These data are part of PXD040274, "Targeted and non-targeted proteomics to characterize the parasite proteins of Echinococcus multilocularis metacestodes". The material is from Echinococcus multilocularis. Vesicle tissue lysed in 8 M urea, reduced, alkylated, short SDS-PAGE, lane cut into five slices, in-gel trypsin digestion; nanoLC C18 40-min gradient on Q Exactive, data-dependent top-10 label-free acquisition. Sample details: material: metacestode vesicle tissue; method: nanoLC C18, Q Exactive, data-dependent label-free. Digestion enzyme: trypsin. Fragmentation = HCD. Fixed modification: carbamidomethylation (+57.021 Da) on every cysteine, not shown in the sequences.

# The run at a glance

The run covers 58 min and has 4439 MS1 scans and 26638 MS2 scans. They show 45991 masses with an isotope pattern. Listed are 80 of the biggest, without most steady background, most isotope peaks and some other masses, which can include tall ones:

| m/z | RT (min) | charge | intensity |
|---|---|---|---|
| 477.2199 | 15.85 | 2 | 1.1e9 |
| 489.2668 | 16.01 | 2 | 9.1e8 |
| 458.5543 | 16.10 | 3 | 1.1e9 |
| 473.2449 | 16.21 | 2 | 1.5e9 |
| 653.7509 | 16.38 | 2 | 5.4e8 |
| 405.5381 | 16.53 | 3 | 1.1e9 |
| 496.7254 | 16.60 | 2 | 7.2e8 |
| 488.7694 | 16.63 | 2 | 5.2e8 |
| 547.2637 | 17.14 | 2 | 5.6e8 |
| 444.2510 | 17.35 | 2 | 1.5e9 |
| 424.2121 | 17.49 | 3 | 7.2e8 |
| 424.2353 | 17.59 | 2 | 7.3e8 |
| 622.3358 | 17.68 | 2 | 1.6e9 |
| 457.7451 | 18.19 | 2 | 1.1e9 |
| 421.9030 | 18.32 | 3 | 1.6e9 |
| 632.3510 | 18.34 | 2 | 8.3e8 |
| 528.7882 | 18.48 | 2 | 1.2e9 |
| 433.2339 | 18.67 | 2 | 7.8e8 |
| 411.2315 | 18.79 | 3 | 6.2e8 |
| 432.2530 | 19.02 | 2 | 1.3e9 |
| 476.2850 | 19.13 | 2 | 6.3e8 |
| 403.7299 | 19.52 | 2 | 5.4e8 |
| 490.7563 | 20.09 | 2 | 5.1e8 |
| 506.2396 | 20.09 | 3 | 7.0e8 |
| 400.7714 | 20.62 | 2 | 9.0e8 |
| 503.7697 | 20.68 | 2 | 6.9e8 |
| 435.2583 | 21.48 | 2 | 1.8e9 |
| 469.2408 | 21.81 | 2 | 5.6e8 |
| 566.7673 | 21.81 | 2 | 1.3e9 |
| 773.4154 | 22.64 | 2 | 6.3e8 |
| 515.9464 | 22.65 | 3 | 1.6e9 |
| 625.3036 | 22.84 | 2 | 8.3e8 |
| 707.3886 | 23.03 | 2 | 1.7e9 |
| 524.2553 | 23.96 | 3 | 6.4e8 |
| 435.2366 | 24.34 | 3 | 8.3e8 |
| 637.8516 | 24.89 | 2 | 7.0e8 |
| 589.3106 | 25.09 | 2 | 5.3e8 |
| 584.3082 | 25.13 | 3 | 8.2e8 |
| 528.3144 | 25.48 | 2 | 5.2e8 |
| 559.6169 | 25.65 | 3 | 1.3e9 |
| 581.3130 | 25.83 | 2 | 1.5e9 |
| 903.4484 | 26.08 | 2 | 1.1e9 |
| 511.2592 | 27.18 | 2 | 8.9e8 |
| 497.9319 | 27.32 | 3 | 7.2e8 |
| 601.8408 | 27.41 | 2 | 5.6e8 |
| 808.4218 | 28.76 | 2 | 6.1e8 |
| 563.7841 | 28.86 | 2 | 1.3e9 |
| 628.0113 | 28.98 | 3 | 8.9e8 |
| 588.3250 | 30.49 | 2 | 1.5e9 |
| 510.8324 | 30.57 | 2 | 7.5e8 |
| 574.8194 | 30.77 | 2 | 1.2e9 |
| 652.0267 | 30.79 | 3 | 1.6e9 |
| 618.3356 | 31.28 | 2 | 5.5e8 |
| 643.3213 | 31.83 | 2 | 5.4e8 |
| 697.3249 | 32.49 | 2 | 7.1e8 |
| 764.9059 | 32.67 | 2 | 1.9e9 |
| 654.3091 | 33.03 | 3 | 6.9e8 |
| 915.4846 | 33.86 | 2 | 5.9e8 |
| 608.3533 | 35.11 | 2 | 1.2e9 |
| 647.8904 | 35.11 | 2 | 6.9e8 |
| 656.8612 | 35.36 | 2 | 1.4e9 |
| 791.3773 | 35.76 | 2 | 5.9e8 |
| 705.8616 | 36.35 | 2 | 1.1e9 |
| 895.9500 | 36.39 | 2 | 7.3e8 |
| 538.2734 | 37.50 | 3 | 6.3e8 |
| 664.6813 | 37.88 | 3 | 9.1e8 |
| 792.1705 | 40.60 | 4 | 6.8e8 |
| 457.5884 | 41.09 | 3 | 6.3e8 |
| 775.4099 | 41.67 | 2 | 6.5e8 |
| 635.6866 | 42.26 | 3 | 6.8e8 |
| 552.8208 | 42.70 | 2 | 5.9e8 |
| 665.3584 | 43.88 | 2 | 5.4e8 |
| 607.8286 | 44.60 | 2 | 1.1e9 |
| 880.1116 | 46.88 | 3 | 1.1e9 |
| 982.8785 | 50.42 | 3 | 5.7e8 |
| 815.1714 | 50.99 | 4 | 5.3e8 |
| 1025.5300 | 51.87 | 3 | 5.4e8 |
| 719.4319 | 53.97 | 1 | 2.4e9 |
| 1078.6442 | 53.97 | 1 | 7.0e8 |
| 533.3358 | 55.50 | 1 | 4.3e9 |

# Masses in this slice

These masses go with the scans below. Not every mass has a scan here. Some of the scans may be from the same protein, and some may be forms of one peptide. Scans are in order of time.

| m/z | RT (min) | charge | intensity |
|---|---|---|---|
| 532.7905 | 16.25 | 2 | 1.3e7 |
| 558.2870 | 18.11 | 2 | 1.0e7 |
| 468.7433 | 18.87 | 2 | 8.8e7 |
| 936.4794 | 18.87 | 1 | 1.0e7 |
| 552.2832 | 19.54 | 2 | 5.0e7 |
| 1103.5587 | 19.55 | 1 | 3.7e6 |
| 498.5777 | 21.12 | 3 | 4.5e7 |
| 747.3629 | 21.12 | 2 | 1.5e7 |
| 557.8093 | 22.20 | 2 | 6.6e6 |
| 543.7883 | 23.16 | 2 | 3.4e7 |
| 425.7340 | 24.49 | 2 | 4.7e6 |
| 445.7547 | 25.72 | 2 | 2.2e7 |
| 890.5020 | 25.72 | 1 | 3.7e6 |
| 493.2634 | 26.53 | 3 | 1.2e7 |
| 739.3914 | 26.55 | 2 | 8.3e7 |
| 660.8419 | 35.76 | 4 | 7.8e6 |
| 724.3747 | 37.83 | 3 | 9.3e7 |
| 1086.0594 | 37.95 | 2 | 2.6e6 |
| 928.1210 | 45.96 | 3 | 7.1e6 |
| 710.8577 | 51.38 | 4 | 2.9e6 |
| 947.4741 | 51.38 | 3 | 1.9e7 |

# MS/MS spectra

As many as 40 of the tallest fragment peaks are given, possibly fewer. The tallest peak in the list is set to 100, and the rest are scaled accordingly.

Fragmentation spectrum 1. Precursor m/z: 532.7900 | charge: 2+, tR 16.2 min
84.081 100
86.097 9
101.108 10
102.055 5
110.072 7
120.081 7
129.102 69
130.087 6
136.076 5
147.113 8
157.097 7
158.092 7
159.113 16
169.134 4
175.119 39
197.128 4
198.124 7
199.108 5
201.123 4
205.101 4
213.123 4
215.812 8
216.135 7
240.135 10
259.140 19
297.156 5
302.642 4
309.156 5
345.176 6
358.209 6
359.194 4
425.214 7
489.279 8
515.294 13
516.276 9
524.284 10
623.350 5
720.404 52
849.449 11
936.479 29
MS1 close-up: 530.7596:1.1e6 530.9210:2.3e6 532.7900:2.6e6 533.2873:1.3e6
Candidate sequences:
1. KSEPVVSYR [almost certain]
Source protein: Elongation factor 2 (EmuJ_000865300, A0A068Y960)
Matched peaks:
84.081 100 immonium K-NH3
86.097 9 unassigned
101.108 10 a1
102.055 5 immonium E
110.072 7 unassigned
120.081 7 unassigned
129.102 69 unassigned
130.087 6 unassigned
136.076 5 immonium Y
147.113 8 unassigned
157.097 7 unassigned
158.092 7 y1-NH3
159.113 16 unassigned
169.134 4 unassigned
175.119 39 y1
197.128 4 unassigned
198.124 7 b2-H2O
199.108 5 b2-NH3
201.123 4 unassigned
205.101 4 unassigned
213.123 4 unassigned
215.812 8 unassigned
216.135 7 b2
240.135 10 unassigned
259.140 19 unassigned
297.156 5 unassigned
302.642 4 unassigned
309.156 5 unassigned
345.176 6 b3
358.209 6 unassigned
359.194 4 unassigned
425.214 7 y3
489.279 8 unassigned
515.294 13 unassigned
516.276 9 unassigned
524.284 10 y4
623.350 5 y5
720.404 52 y6
849.449 11 y7
936.479 29 y8

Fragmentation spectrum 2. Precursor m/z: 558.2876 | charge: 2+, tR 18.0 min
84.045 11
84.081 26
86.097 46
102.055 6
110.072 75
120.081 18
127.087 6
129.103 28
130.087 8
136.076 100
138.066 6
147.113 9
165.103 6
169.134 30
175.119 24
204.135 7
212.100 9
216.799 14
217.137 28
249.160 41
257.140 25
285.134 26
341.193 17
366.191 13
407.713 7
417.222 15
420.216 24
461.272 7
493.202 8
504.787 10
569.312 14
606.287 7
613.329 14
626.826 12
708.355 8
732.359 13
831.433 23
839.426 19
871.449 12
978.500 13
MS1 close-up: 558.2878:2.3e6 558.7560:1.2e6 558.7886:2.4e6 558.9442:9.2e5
Candidate sequences:
1. IMGPNYVHGK [almost certain]
Source protein: Elongation factor 2 (EmuJ_000865300, A0A068Y960)
Matched peaks:
84.045 11 unassigned
84.081 26 immonium K-NH3
86.097 46 immonium L/I
102.055 6 unassigned
110.072 75 immonium H
120.081 18 unassigned
127.087 6 unassigned
129.103 28 y1-H2O
130.087 8 y1-NH3
136.076 100 immonium Y
138.066 6 unassigned
147.113 9 y1
165.103 6 unassigned
169.134 30 unassigned
175.119 24 unassigned
204.135 7 y2
212.100 9 unassigned
216.799 14 unassigned
217.137 28 a2
249.160 41 unassigned
257.140 25 unassigned
285.134 26 unassigned
341.193 17 y3
366.191 13 unassigned
407.713 7 y7++
417.222 15 unassigned
420.216 24 unassigned
461.272 7 unassigned
493.202 8 unassigned
504.787 10 unassigned
569.312 14 unassigned
606.287 7 unassigned
613.329 14 unassigned
626.826 12 unassigned
708.355 8 unassigned
732.359 13 unassigned
831.433 23 unassigned
839.426 19 unassigned
871.449 12 y8
978.500 13 unassigned

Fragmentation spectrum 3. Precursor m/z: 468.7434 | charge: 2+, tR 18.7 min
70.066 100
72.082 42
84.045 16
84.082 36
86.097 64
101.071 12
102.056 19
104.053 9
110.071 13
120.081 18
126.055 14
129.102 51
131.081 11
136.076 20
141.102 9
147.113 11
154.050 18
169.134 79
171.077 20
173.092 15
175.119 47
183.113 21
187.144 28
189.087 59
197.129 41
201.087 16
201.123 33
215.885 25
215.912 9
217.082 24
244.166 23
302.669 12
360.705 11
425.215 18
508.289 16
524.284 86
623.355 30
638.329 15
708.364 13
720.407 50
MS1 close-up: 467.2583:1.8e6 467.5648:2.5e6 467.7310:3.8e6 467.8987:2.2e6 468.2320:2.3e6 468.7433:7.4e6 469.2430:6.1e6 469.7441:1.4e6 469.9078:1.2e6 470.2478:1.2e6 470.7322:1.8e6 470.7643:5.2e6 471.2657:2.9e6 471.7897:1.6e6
Relative to scan 1, the neutral mass is about 128.09 Da lighter. Recurring here: that scan's y1, y3, y4, y5 and y6. Moved by the same mass: scan 1's b3 to 217.08 (b2 here).
Candidate sequences:
1. SEPVVSYR [almost certain]
Source protein: Elongation factor 2 (EmuJ_000865300, A0A068Y960)
Matched peaks:
70.066 100 immonium P
72.082 42 immonium V
84.045 16 immonium E-H2O
84.082 36 unassigned
86.097 64 unassigned
101.071 12 unassigned
102.056 19 immonium E
104.053 9 unassigned
110.071 13 unassigned
120.081 18 unassigned
126.055 14 unassigned
129.102 51 unassigned
131.081 11 unassigned
136.076 20 immonium Y
141.102 9 unassigned
147.113 11 unassigned
154.050 18 unassigned
169.134 79 PV-CO internal
171.077 20 unassigned
173.092 15 unassigned
175.119 47 y1
183.113 21 unassigned
187.144 28 unassigned
189.087 59 a2
197.129 41 PV internal
201.087 16 unassigned
201.123 33 unassigned
215.885 25 unassigned
215.912 9 unassigned
217.082 24 b2
244.166 23 unassigned
302.669 12 unassigned
360.705 11 y6++
425.215 18 y3
508.289 16 unassigned
524.284 86 y4
623.355 30 y5
638.329 15 unassigned
708.364 13 unassigned
720.407 50 y6

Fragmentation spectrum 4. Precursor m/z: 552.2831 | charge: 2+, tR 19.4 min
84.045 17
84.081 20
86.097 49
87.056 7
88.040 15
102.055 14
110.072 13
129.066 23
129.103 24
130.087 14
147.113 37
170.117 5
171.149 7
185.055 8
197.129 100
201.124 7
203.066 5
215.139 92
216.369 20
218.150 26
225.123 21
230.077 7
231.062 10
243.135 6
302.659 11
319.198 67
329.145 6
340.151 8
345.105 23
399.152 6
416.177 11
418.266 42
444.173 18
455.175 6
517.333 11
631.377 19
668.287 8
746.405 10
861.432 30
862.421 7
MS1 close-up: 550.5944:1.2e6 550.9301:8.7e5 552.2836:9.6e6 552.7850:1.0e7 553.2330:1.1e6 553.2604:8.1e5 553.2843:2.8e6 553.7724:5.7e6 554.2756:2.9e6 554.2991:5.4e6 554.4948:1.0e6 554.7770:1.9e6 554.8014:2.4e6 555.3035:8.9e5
Candidate sequences:
1. EIDDNVVTAK [almost certain]
Source protein: Elongation factor 2 (EmuJ_000865300, A0A068Y960)
Matched peaks:
84.045 17 immonium E-H2O
84.081 20 immonium K-NH3
86.097 49 immonium L/I
87.056 7 immonium N
88.040 15 immonium D
102.055 14 a1
110.072 13 unassigned
129.066 23 unassigned
129.103 24 y1-H2O
130.087 14 y1-NH3
147.113 37 y1
170.117 5 unassigned
171.149 7 unassigned
185.055 8 unassigned
197.129 100 unassigned
201.124 7 y2-NH3
203.066 5 DD-CO internal
215.139 92 a2
216.369 20 unassigned
218.150 26 y2
225.123 21 b2-H2O
230.077 7 DN internal
231.062 10 DD internal
243.135 6 b2
302.659 11 unassigned
319.198 67 y3
329.145 6 DNV internal
340.151 8 b3-H2O
345.105 23 DDN internal
399.152 6 unassigned
416.177 11 unassigned
418.266 42 y4
444.173 18 DDNV internal
455.175 6 b4-H2O
517.333 11 y5
631.377 19 y6
668.287 8 b6-H2O
746.405 10 y7
861.432 30 y8
862.421 7 unassigned

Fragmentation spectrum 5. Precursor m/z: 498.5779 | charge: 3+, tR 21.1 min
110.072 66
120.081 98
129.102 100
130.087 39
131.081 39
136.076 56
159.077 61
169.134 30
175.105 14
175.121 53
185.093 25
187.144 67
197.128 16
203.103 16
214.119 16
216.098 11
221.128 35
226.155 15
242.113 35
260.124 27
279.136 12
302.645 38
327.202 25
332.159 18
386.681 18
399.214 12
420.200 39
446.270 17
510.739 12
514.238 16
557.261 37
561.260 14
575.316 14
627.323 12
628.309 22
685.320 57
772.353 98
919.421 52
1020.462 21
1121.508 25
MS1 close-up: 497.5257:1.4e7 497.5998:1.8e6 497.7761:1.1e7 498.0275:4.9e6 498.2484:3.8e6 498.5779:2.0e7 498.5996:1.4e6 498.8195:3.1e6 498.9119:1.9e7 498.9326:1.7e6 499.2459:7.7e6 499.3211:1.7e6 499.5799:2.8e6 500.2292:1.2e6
Candidate sequences:
1. TGTITTFSGAHNMR [almost certain]
Source protein: Elongation factor 2 (EmuJ_000865300, A0A068Y960)
Matched peaks:
110.072 66 immonium H
120.081 98 immonium F
129.102 100 unassigned
130.087 39 unassigned
131.081 39 a2
136.076 56 unassigned
159.077 61 b2
169.134 30 unassigned
175.105 14 unassigned
175.121 53 y1
185.093 25 TT-H2O internal
187.144 67 unassigned
197.128 16 unassigned
203.103 16 TT internal
214.119 16 unassigned
216.098 11 SGA internal
221.128 35 unassigned
226.155 15 unassigned
242.113 35 b3-H2O
260.124 27 b3
279.136 12 y4++
302.645 38 unassigned
327.202 25 unassigned
332.159 18 unassigned
386.681 18 y7++
399.214 12 unassigned
420.200 39 y3
446.270 17 unassigned
510.739 12 y9++
514.238 16 unassigned
557.261 37 y4
561.260 14 y10++
575.316 14 unassigned
627.323 12 unassigned
628.309 22 y5
685.320 57 y6
772.353 98 y7
919.421 52 y8
1020.462 21 y9
1121.508 25 y10

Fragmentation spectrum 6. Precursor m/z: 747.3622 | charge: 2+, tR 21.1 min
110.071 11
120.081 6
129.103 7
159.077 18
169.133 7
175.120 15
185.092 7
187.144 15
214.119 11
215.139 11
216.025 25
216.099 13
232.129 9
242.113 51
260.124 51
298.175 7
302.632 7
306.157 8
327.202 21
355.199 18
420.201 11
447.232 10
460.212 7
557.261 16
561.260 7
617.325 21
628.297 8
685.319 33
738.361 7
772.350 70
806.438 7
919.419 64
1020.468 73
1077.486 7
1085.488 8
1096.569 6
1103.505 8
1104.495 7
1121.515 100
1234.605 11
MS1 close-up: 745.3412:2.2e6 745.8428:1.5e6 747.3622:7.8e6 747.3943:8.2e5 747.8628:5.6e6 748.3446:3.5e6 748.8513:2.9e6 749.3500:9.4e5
The same neutral mass as scan 5, in a different charge state and at about the same time. Recurring here: that scan's y4, y5, y6, y7, y8, y9, y10 and y10++.
Candidate sequences:
1. TGTITTFSGAHNMR [almost certain]
Source protein: Elongation factor 2 (EmuJ_000865300, A0A068Y960)
Matched peaks:
110.071 11 immonium H
120.081 6 immonium F
129.103 7 unassigned
159.077 18 b2
169.133 7 unassigned
175.120 15 y1
185.092 7 unassigned
187.144 15 TI-CO internal
214.119 11 unassigned
215.139 11 TI internal
216.025 25 unassigned
216.099 13 SGA internal
232.129 9 a3
242.113 51 b3-H2O
260.124 51 b3
298.175 7 unassigned
302.632 7 unassigned
306.157 8 y2
327.202 21 unassigned
355.199 18 b4-H2O
420.201 11 y3
447.232 10 unassigned
460.212 7 y8++
557.261 16 y4
561.260 7 y10++
617.325 21 unassigned
628.297 8 y5
685.319 33 y6
738.361 7 parent-H2O++
772.350 70 y7
806.438 7 unassigned
919.419 64 y8
1020.468 73 y9
1077.486 7 unassigned
1085.488 8 unassigned
1096.569 6 unassigned
1103.505 8 y10-H2O
1104.495 7 y10-NH3
1121.515 100 y10
1234.605 11 y11

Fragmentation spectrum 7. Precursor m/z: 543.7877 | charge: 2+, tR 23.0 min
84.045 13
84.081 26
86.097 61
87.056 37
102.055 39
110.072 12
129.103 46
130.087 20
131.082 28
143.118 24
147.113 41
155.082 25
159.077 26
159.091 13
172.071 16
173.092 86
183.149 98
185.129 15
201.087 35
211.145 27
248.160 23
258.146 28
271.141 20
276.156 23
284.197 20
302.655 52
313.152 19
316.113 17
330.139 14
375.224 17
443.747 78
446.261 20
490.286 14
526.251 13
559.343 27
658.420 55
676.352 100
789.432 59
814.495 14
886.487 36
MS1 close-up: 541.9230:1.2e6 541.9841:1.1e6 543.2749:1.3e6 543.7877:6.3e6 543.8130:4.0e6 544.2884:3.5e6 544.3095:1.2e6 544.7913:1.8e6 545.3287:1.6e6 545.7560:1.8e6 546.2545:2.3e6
Candidate sequences:
1. AEPLGEELTK [almost certain]
Source protein: Elongation factor 2 (EmuJ_000865300, A0A068Y960)
Matched peaks:
84.045 13 immonium E-H2O
84.081 26 immonium K-NH3
86.097 61 immonium L/I
87.056 37 unassigned
102.055 39 immonium E
110.072 12 unassigned
129.103 46 y1-H2O
130.087 20 y1-NH3
131.082 28 unassigned
143.118 24 unassigned
147.113 41 y1
155.082 25 unassigned
159.077 26 unassigned
159.091 13 unassigned
172.071 16 unassigned
173.092 86 a2
183.149 98 PL-CO internal
185.129 15 unassigned
201.087 35 b2
211.145 27 PL internal
248.160 23 y2
258.146 28 unassigned
271.141 20 unassigned
276.156 23 unassigned
284.197 20 unassigned
302.655 52 unassigned
313.152 19 unassigned
316.113 17 GEE internal
330.139 14 unassigned
375.224 17 unassigned
443.747 78 y8++
446.261 20 unassigned
490.286 14 y4
526.251 13 PLGEE internal
559.343 27 unassigned
658.420 55 unassigned
676.352 100 y6
789.432 59 y7
814.495 14 unassigned
886.487 36 y8
Likely co-fragmented peptide: ASNGVVLAVEK (2+, m/z 543.81): b2 159.08, y2 276.16, b4 330.14, y3 375.22, y4 446.26, y5 559.34

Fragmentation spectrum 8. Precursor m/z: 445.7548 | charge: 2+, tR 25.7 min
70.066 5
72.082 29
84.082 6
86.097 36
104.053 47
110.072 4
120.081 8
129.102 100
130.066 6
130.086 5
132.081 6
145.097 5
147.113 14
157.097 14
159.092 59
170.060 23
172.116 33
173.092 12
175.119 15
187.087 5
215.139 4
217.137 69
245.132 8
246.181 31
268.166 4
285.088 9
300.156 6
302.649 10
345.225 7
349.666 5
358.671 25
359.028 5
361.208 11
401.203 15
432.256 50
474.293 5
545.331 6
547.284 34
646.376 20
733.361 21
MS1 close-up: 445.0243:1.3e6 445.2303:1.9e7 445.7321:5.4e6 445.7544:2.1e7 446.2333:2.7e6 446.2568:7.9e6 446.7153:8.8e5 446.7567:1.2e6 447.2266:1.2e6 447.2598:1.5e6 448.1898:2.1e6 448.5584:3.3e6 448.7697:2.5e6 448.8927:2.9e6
Candidate sequences:
1. MLTAIDVK [almost certain]
Source protein: Elongation factor 2 (EmuJ_000865300, A0A068Y960)
Matched peaks:
70.066 5 unassigned
72.082 29 immonium V
84.082 6 immonium K-NH3
86.097 36 immonium L/I
104.053 47 immonium M
110.072 4 unassigned
120.081 8 unassigned
129.102 100 y1-H2O
130.066 6 unassigned
130.086 5 y1-NH3
132.081 6 unassigned
145.097 5 unassigned
147.113 14 y1
157.097 14 unassigned
159.092 59 unassigned
170.060 23 unassigned
172.116 33 unassigned
173.092 12 unassigned
175.119 15 unassigned
187.087 5 unassigned
215.139 4 unassigned
217.137 69 a2
245.132 8 b2
246.181 31 y2
268.166 4 unassigned
285.088 9 unassigned
300.156 6 AID internal
302.649 10 unassigned
345.225 7 unassigned
349.666 5 unassigned
358.671 25 unassigned
359.028 5 unassigned
361.208 11 y3
401.203 15 TAID internal
432.256 50 unassigned
474.293 5 y4
545.331 6 y5
547.284 34 unassigned
646.376 20 y6
733.361 21 unassigned
Likely co-fragmented peptide: GVWDSGLR (2+, m/z 445.23): b2 157.10, y1 175.12, y3 345.23, y4 432.26, y5 547.28, y6 733.36

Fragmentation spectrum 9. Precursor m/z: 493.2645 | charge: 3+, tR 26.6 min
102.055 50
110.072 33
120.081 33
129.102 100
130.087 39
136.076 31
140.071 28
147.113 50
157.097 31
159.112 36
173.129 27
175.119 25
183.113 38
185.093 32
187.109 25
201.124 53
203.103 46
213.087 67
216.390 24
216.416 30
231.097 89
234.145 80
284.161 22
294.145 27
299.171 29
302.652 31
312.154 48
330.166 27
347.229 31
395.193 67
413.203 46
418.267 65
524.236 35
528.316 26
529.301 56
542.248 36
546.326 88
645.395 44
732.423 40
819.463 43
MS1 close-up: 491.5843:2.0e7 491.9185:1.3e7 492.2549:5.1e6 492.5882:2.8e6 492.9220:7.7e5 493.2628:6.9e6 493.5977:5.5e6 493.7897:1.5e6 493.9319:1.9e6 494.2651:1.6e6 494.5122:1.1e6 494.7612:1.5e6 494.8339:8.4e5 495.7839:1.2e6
Candidate sequences:
1. ETVTEVSSVQALSK [almost certain]
Source protein: Elongation factor 2 (EmuJ_000865300, A0A068Y960)
Matched peaks:
102.055 50 a1
110.072 33 unassigned
120.081 33 unassigned
129.102 100 y1-H2O
130.087 39 y1-NH3
136.076 31 unassigned
140.071 28 unassigned
147.113 50 y1
157.097 31 unassigned
159.112 36 VS-CO internal
173.129 27 unassigned
175.119 25 unassigned
183.113 38 unassigned
185.093 32 unassigned
187.109 25 VS internal
201.124 53 y4-NH3++
203.103 46 a2
213.087 67 b2-H2O
216.390 24 unassigned
216.416 30 unassigned
231.097 89 b2
234.145 80 y2
284.161 22 unassigned
294.145 27 unassigned
299.171 29 VQA internal
302.652 31 unassigned
312.154 48 b3-H2O
330.166 27 b3
347.229 31 y3
395.193 67 unassigned
413.203 46 b4-H2O
418.267 65 y4
524.236 35 unassigned
528.316 26 y5-H2O
529.301 56 y5-NH3
542.248 36 b5-H2O
546.326 88 y5
645.395 44 y6
732.423 40 y7
819.463 43 y8

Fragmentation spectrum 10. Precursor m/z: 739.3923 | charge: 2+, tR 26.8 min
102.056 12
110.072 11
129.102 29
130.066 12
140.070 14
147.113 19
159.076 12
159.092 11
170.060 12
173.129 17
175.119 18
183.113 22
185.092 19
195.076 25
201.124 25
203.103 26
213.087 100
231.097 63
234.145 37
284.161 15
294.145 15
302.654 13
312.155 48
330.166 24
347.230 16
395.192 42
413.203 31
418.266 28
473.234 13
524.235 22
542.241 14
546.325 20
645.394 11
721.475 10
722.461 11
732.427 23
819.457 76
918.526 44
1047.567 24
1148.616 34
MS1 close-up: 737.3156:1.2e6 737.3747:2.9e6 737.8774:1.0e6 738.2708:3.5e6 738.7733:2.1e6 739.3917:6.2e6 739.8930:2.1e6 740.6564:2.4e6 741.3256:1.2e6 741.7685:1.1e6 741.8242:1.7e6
Same neutral mass as scan 9, in a different charge state and at about the same time. The peaks in common include that scan's y1, y2, y3, y4, y5, y6, y7 and y8.
Candidate sequences:
1. ETVTEVSSVQALSK [almost certain]
Source protein: Elongation factor 2 (EmuJ_000865300, A0A068Y960)
Matched peaks:
102.056 12 a1
110.072 11 unassigned
129.102 29 y1-H2O
130.066 12 unassigned
140.070 14 unassigned
147.113 19 y1
159.076 12 unassigned
159.092 11 unassigned
170.060 12 unassigned
173.129 17 TV-CO internal
175.119 18 unassigned
183.113 22 TV-H2O internal
185.092 19 unassigned
195.076 25 unassigned
201.124 25 TV internal
203.103 26 a2
213.087 100 b2-H2O
231.097 63 b2
234.145 37 y2
284.161 15 unassigned
294.145 15 unassigned
302.654 13 unassigned
312.155 48 b3-H2O
330.166 24 b3
347.230 16 y3
395.192 42 unassigned
413.203 31 b4-H2O
418.266 28 y4
473.234 13 unassigned
524.235 22 unassigned
542.241 14 b5-H2O
546.325 20 y5
645.394 11 y6
721.475 10 unassigned
722.461 11 unassigned
732.427 23 y7
819.457 76 y8
918.526 44 y9
1047.567 24 y10
1148.616 34 y11

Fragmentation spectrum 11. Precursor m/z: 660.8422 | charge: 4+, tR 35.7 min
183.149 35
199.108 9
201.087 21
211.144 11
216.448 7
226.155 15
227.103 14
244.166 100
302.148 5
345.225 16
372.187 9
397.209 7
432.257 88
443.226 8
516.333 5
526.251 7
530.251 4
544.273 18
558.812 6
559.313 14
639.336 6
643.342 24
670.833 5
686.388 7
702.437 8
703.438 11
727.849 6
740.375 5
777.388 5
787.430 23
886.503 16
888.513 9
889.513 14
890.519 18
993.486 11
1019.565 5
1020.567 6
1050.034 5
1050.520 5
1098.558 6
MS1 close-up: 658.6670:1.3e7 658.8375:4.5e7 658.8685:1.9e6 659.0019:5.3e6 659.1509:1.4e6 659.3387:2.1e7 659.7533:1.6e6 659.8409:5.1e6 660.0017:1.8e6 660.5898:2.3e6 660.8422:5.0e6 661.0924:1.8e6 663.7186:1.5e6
Candidate sequences:
1. AEPLGEELTKEIDDNVVTAKQDPK via the M+1 peak [about even]
Source protein: Elongation factor 2 (EmuJ_000865300, A0A068Y960), if the peptide is right
Matched peaks:
183.149 35 unassigned
199.108 9 unassigned
201.087 21 b2
211.144 11 unassigned
216.448 7 unassigned
226.155 15 y2-H2O
227.103 14 unassigned
244.166 100 y2
302.148 5 unassigned
345.225 16 unassigned
372.187 9 KQD internal
397.209 7 EPLG internal
432.257 88 unassigned
443.226 8 AKQD internal
516.333 5 unassigned
526.251 7 PLGEE internal
530.251 4 unassigned
544.273 18 unassigned
558.812 6 unassigned
559.313 14 unassigned
639.336 6 PLGEEL internal
643.342 24 unassigned
670.833 5 unassigned
686.388 7 y6
702.437 8 unassigned
703.438 11 unassigned
727.849 6 unassigned
740.375 5 unassigned
777.388 5 y14-H2O++
787.430 23 y7
886.503 16 y8
888.513 9 unassigned
889.513 14 unassigned
890.519 18 unassigned
993.486 11 unassigned
1019.565 5 unassigned
1020.567 6 unassigned
1050.034 5 unassigned
1050.520 5 unassigned
1098.558 6 unassigned

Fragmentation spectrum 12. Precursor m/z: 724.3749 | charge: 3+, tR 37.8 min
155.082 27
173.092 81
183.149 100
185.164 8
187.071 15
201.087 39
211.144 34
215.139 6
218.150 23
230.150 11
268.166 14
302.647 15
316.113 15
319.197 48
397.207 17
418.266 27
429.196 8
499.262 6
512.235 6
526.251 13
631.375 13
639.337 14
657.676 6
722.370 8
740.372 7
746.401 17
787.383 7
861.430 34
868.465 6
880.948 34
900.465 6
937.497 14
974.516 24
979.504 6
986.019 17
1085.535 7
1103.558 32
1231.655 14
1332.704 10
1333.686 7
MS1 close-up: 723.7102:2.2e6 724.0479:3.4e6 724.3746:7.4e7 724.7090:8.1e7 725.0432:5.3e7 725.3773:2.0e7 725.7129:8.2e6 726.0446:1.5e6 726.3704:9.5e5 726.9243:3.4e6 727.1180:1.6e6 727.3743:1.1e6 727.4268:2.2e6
Compared with scan 4, the neutral mass is about 1067.55 Da heavier. The peaks in common include that scan's y2, y3, y4, y6, y7 and y8.
Candidate sequences:
1. AEPLGEELTKEIDDNVVTAK [almost certain]
Source protein: Elongation factor 2 (EmuJ_000865300, A0A068Y960)
Matched peaks:
155.082 27 unassigned
173.092 81 a2
183.149 100 PL-CO internal
185.164 8 unassigned
187.071 15 GE internal
201.087 39 b2
211.144 34 PL internal
215.139 6 LT internal
218.150 23 y2
230.150 11 TK internal
268.166 14 PLG internal
302.647 15 unassigned
316.113 15 GEE internal
319.197 48 y3
397.207 17 EPLG internal
418.266 27 y4
429.196 8 LGEE internal
499.262 6 unassigned
512.235 6 unassigned
526.251 13 PLGEE internal
631.375 13 y6
639.337 14 PLGEEL internal
657.676 6 y18+++
722.370 8 unassigned
740.372 7 unassigned
746.401 17 y7
787.383 7 unassigned
861.430 34 y8
868.465 6 unassigned
880.948 34 y16++
900.465 6 unassigned
937.497 14 y17++
974.516 24 y9
979.504 6 unassigned
986.019 17 y18++
1085.535 7 unassigned
1103.558 32 y10
1231.655 14 y11
1332.704 10 y12
1333.686 7 unassigned

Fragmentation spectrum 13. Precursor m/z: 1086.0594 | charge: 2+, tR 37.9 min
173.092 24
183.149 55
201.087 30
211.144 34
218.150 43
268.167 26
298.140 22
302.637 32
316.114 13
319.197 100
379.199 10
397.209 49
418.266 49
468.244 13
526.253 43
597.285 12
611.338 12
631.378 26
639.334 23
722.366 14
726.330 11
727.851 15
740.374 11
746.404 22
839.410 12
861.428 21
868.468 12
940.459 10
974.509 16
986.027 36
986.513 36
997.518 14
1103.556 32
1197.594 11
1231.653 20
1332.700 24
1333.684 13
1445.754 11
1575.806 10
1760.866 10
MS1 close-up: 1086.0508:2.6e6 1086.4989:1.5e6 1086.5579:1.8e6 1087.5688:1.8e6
Same neutral mass as scan 12, at another charge and at about the same time. The peaks in common include that scan's y4, y6, y7, y8, y9, y10, y11 and y12.
Candidate sequences:
1. AEPLGEELTKEIDDNVVTAK [almost certain]
Source protein: Elongation factor 2 (EmuJ_000865300, A0A068Y960)
Matched peaks:
173.092 24 a2
183.149 55 PL-CO internal
201.087 30 b2
211.144 34 PL internal
218.150 43 y2
268.167 26 PLG internal
298.140 22 b3
302.637 32 unassigned
316.114 13 GEE internal
319.197 100 y3
379.199 10 unassigned
397.209 49 EPLG internal
418.266 49 y4
468.244 13 b5
526.253 43 PLGEE internal
597.285 12 b6
611.338 12 unassigned
631.378 26 y6
639.334 23 PLGEEL internal
722.366 14 unassigned
726.330 11 b7
727.851 15 unassigned
740.374 11 unassigned
746.404 22 y7
839.410 12 b8
861.428 21 y8
868.468 12 unassigned
940.459 10 b9
974.509 16 y9
986.027 36 unassigned
986.513 36 unassigned
997.518 14 unassigned
1103.556 32 y10
1197.594 11 b11
1231.653 20 y11
1332.700 24 y12
1333.684 13 unassigned
1445.754 11 unassigned
1575.806 10 unassigned
1760.866 10 unassigned

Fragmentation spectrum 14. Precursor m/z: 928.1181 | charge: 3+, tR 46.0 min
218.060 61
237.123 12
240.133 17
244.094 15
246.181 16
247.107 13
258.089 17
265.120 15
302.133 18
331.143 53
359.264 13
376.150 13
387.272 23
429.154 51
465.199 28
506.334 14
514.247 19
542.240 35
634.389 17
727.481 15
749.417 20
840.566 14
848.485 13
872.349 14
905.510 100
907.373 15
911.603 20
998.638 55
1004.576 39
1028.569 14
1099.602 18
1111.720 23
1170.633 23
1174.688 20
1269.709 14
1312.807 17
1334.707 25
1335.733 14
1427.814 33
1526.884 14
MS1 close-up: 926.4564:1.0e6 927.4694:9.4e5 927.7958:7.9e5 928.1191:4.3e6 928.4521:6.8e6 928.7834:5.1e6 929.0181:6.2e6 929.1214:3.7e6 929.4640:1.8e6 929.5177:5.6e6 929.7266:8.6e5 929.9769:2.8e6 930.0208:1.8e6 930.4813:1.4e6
Candidate sequences:
1. YTEAIDDVPCGNICGLVGVDQFLVK [almost certain]
Source protein: Elongation factor 2 (EmuJ_000865300, A0A068Y960)
Matched peaks:
218.060 61 unassigned
237.123 12 a2
240.133 17 unassigned
244.094 15 unassigned
246.181 16 y2
247.107 13 b2-H2O
258.089 17 unassigned
265.120 15 b2
302.133 18 TEA internal
331.143 53 unassigned
359.264 13 y3
376.150 13 b3-H2O
387.272 23 unassigned
429.154 51 PCGN internal
465.199 28 b4
506.334 14 y4
514.247 19 unassigned
542.240 35 PCGNI internal
634.389 17 y5
727.481 15 unassigned
749.417 20 y6
840.566 14 unassigned
848.485 13 y7
872.349 14 unassigned
905.510 100 y8
907.373 15 unassigned
911.603 20 unassigned
998.638 55 unassigned
1004.576 39 y9
1028.569 14 unassigned
1099.602 18 unassigned
1111.720 23 unassigned
1170.633 23 unassigned
1174.688 20 y11
1269.709 14 unassigned
1312.807 17 unassigned
1334.707 25 y12
1335.733 14 unassigned
1427.814 33 unassigned
1526.884 14 unassigned
Likely co-fragmented peptide: GCIVDSNLSALNLIVIR (2+, m/z 929.02): b2 218.06, b3 331.14, y3 387.27, y6 727.48, y7 840.57, y8 911.60, y9 998.64, y10 1111.72, y13 1427.81, y14 1526.88

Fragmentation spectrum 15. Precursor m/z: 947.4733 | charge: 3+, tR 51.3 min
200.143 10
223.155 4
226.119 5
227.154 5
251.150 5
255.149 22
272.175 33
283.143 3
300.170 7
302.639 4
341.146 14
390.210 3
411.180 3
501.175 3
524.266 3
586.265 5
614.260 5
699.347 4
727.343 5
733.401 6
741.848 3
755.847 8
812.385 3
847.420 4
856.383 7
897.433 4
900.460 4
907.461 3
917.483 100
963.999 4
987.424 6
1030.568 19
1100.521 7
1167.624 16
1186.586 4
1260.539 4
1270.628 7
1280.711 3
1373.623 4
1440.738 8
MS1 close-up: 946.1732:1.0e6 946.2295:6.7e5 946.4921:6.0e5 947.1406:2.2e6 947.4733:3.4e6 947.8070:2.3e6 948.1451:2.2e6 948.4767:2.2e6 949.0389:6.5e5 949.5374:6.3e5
Candidate sequences:
1. WLPAGDCLLEMICIHLPSPFVSQR via the M+1 peak [highly likely]
Source protein: Elongation factor 2 (EmuJ_000865300, A0A068Y960)
Matched peaks:
200.143 10 unassigned
223.155 4 IH-CO internal
226.119 5 PAG internal
227.154 5 unassigned
251.150 5 IH internal
255.149 22 unassigned
272.175 33 a2
283.143 3 unassigned
300.170 7 b2
302.639 4 unassigned
341.146 14 PAGD internal
390.210 3 y3
411.180 3 CIH internal
501.175 3 PAGDC internal
524.266 3 ICIH internal
586.265 5 unassigned
614.260 5 PAGDCL internal
699.347 4 unassigned
727.343 5 unassigned
733.401 6 y6
741.848 3 unassigned
755.847 8 unassigned
812.385 3 unassigned
847.420 4 y22+++
856.383 7 unassigned
897.433 4 unassigned
900.460 4 y8-NH3
907.461 3 y15++
917.483 100 y8
963.999 4 y16++
987.424 6 unassigned
1030.568 19 y9
1100.521 7 unassigned
1167.624 16 y10
1186.586 4 y20++
1260.539 4 unassigned
1270.628 7 y22++
1280.711 3 y11
1373.623 4 unassigned
1440.738 8 y12

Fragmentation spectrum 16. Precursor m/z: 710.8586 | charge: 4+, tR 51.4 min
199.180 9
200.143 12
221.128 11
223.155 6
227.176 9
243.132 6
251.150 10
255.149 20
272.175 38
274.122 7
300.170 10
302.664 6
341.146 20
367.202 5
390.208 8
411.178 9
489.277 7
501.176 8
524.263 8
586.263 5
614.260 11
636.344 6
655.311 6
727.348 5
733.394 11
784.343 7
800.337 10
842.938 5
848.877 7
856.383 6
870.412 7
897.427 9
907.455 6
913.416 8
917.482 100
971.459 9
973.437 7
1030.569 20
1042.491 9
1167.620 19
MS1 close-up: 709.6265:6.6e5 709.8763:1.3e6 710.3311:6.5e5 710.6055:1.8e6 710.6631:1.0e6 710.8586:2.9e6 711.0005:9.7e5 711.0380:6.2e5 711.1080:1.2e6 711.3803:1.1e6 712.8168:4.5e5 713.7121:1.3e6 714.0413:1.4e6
Candidate sequences:
1. WLPAGDCLLEMICIHLPSPFVSQR via the M+1 peak [almost certain]
Source protein: Elongation factor 2 (EmuJ_000865300, A0A068Y960)
Matched peaks:
199.180 9 LL-CO internal
200.143 12 unassigned
221.128 11 unassigned
223.155 6 IH-CO internal
227.176 9 LL internal
243.132 6 LE internal
251.150 10 IH internal
255.149 20 unassigned
272.175 38 a2
274.122 7 CL internal
300.170 10 b2
302.664 6 unassigned
341.146 20 PAGD internal
367.202 5 y6++
390.208 8 y3
411.178 9 CIH internal
489.277 7 y4
501.176 8 PAGDC internal
524.263 8 ICIH internal
586.263 5 unassigned
614.260 11 PAGDCL internal
636.344 6 y5
655.311 6 unassigned
727.348 5 unassigned
733.394 11 y6
784.343 7 unassigned
800.337 10 b7
842.938 5 y14++
848.877 7 unassigned
856.383 6 unassigned
870.412 7 unassigned
897.427 9 unassigned
907.455 6 y15++
913.416 8 b8
917.482 100 y8
971.459 9 unassigned
973.437 7 unassigned
1030.569 20 y9
1042.491 9 unassigned
1167.620 19 y10

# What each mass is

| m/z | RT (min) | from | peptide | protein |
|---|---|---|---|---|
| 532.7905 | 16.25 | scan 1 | KSEPVVSYR | Elongation factor 2 (A0A068Y960) |
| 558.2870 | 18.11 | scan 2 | IMGPNYVHGK | Elongation factor 2 (A0A068Y960) |
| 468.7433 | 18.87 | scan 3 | SEPVVSYR | Elongation factor 2 (A0A068Y960) |
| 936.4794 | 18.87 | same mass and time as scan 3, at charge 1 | SEPVVSYR | Elongation factor 2 (A0A068Y960) |
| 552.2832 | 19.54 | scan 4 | EIDDNVVTAK | Elongation factor 2 (A0A068Y960) |
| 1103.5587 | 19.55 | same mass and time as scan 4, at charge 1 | EIDDNVVTAK | Elongation factor 2 (A0A068Y960) |
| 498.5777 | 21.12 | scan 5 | TGTITTFSGAHNMR | Elongation factor 2 (A0A068Y960) |
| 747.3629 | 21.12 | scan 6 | TGTITTFSGAHNMR | Elongation factor 2 (A0A068Y960) |
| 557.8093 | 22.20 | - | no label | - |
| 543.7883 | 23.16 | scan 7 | AEPLGEELTK | Elongation factor 2 (A0A068Y960) |
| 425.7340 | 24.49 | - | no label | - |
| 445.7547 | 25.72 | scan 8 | MLTAIDVK | Elongation factor 2 (A0A068Y960) |
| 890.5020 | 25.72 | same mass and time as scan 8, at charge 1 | MLTAIDVK | Elongation factor 2 (A0A068Y960) |
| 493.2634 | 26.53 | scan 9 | ETVTEVSSVQALSK | Elongation factor 2 (A0A068Y960) |
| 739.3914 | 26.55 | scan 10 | ETVTEVSSVQALSK | Elongation factor 2 (A0A068Y960) |
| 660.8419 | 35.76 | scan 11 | AEPLGEELTKEIDDNVVTAKQDPK via the M+1 peak (uncertain) | Elongation factor 2 (A0A068Y960), if the peptide is right |
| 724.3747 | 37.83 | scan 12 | AEPLGEELTKEIDDNVVTAK | Elongation factor 2 (A0A068Y960) |
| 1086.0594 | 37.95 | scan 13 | AEPLGEELTKEIDDNVVTAK | Elongation factor 2 (A0A068Y960) |
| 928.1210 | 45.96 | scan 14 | YTEAIDDVPCGNICGLVGVDQFLVK | Elongation factor 2 (A0A068Y960) |
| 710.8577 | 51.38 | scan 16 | WLPAGDCLLEMICIHLPSPFVSQR via the M+1 peak | Elongation factor 2 (A0A068Y960) |
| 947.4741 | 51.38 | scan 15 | WLPAGDCLLEMICIHLPSPFVSQR via the M+1 peak | Elongation factor 2 (A0A068Y960) |

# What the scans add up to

- Scans 1, 2, 3, 4, 5, 6, 7, 8, 9, 10, 12, 13, 14, 15 and 16: 11 peptides of Elongation factor 2 (EmuJ_000865300, A0A068Y960). These scans cover residues 307-314, 335-358, 421-430, 449-487, 564-586 and 598-617 of its 850 residues. Scan 11 may belong here too.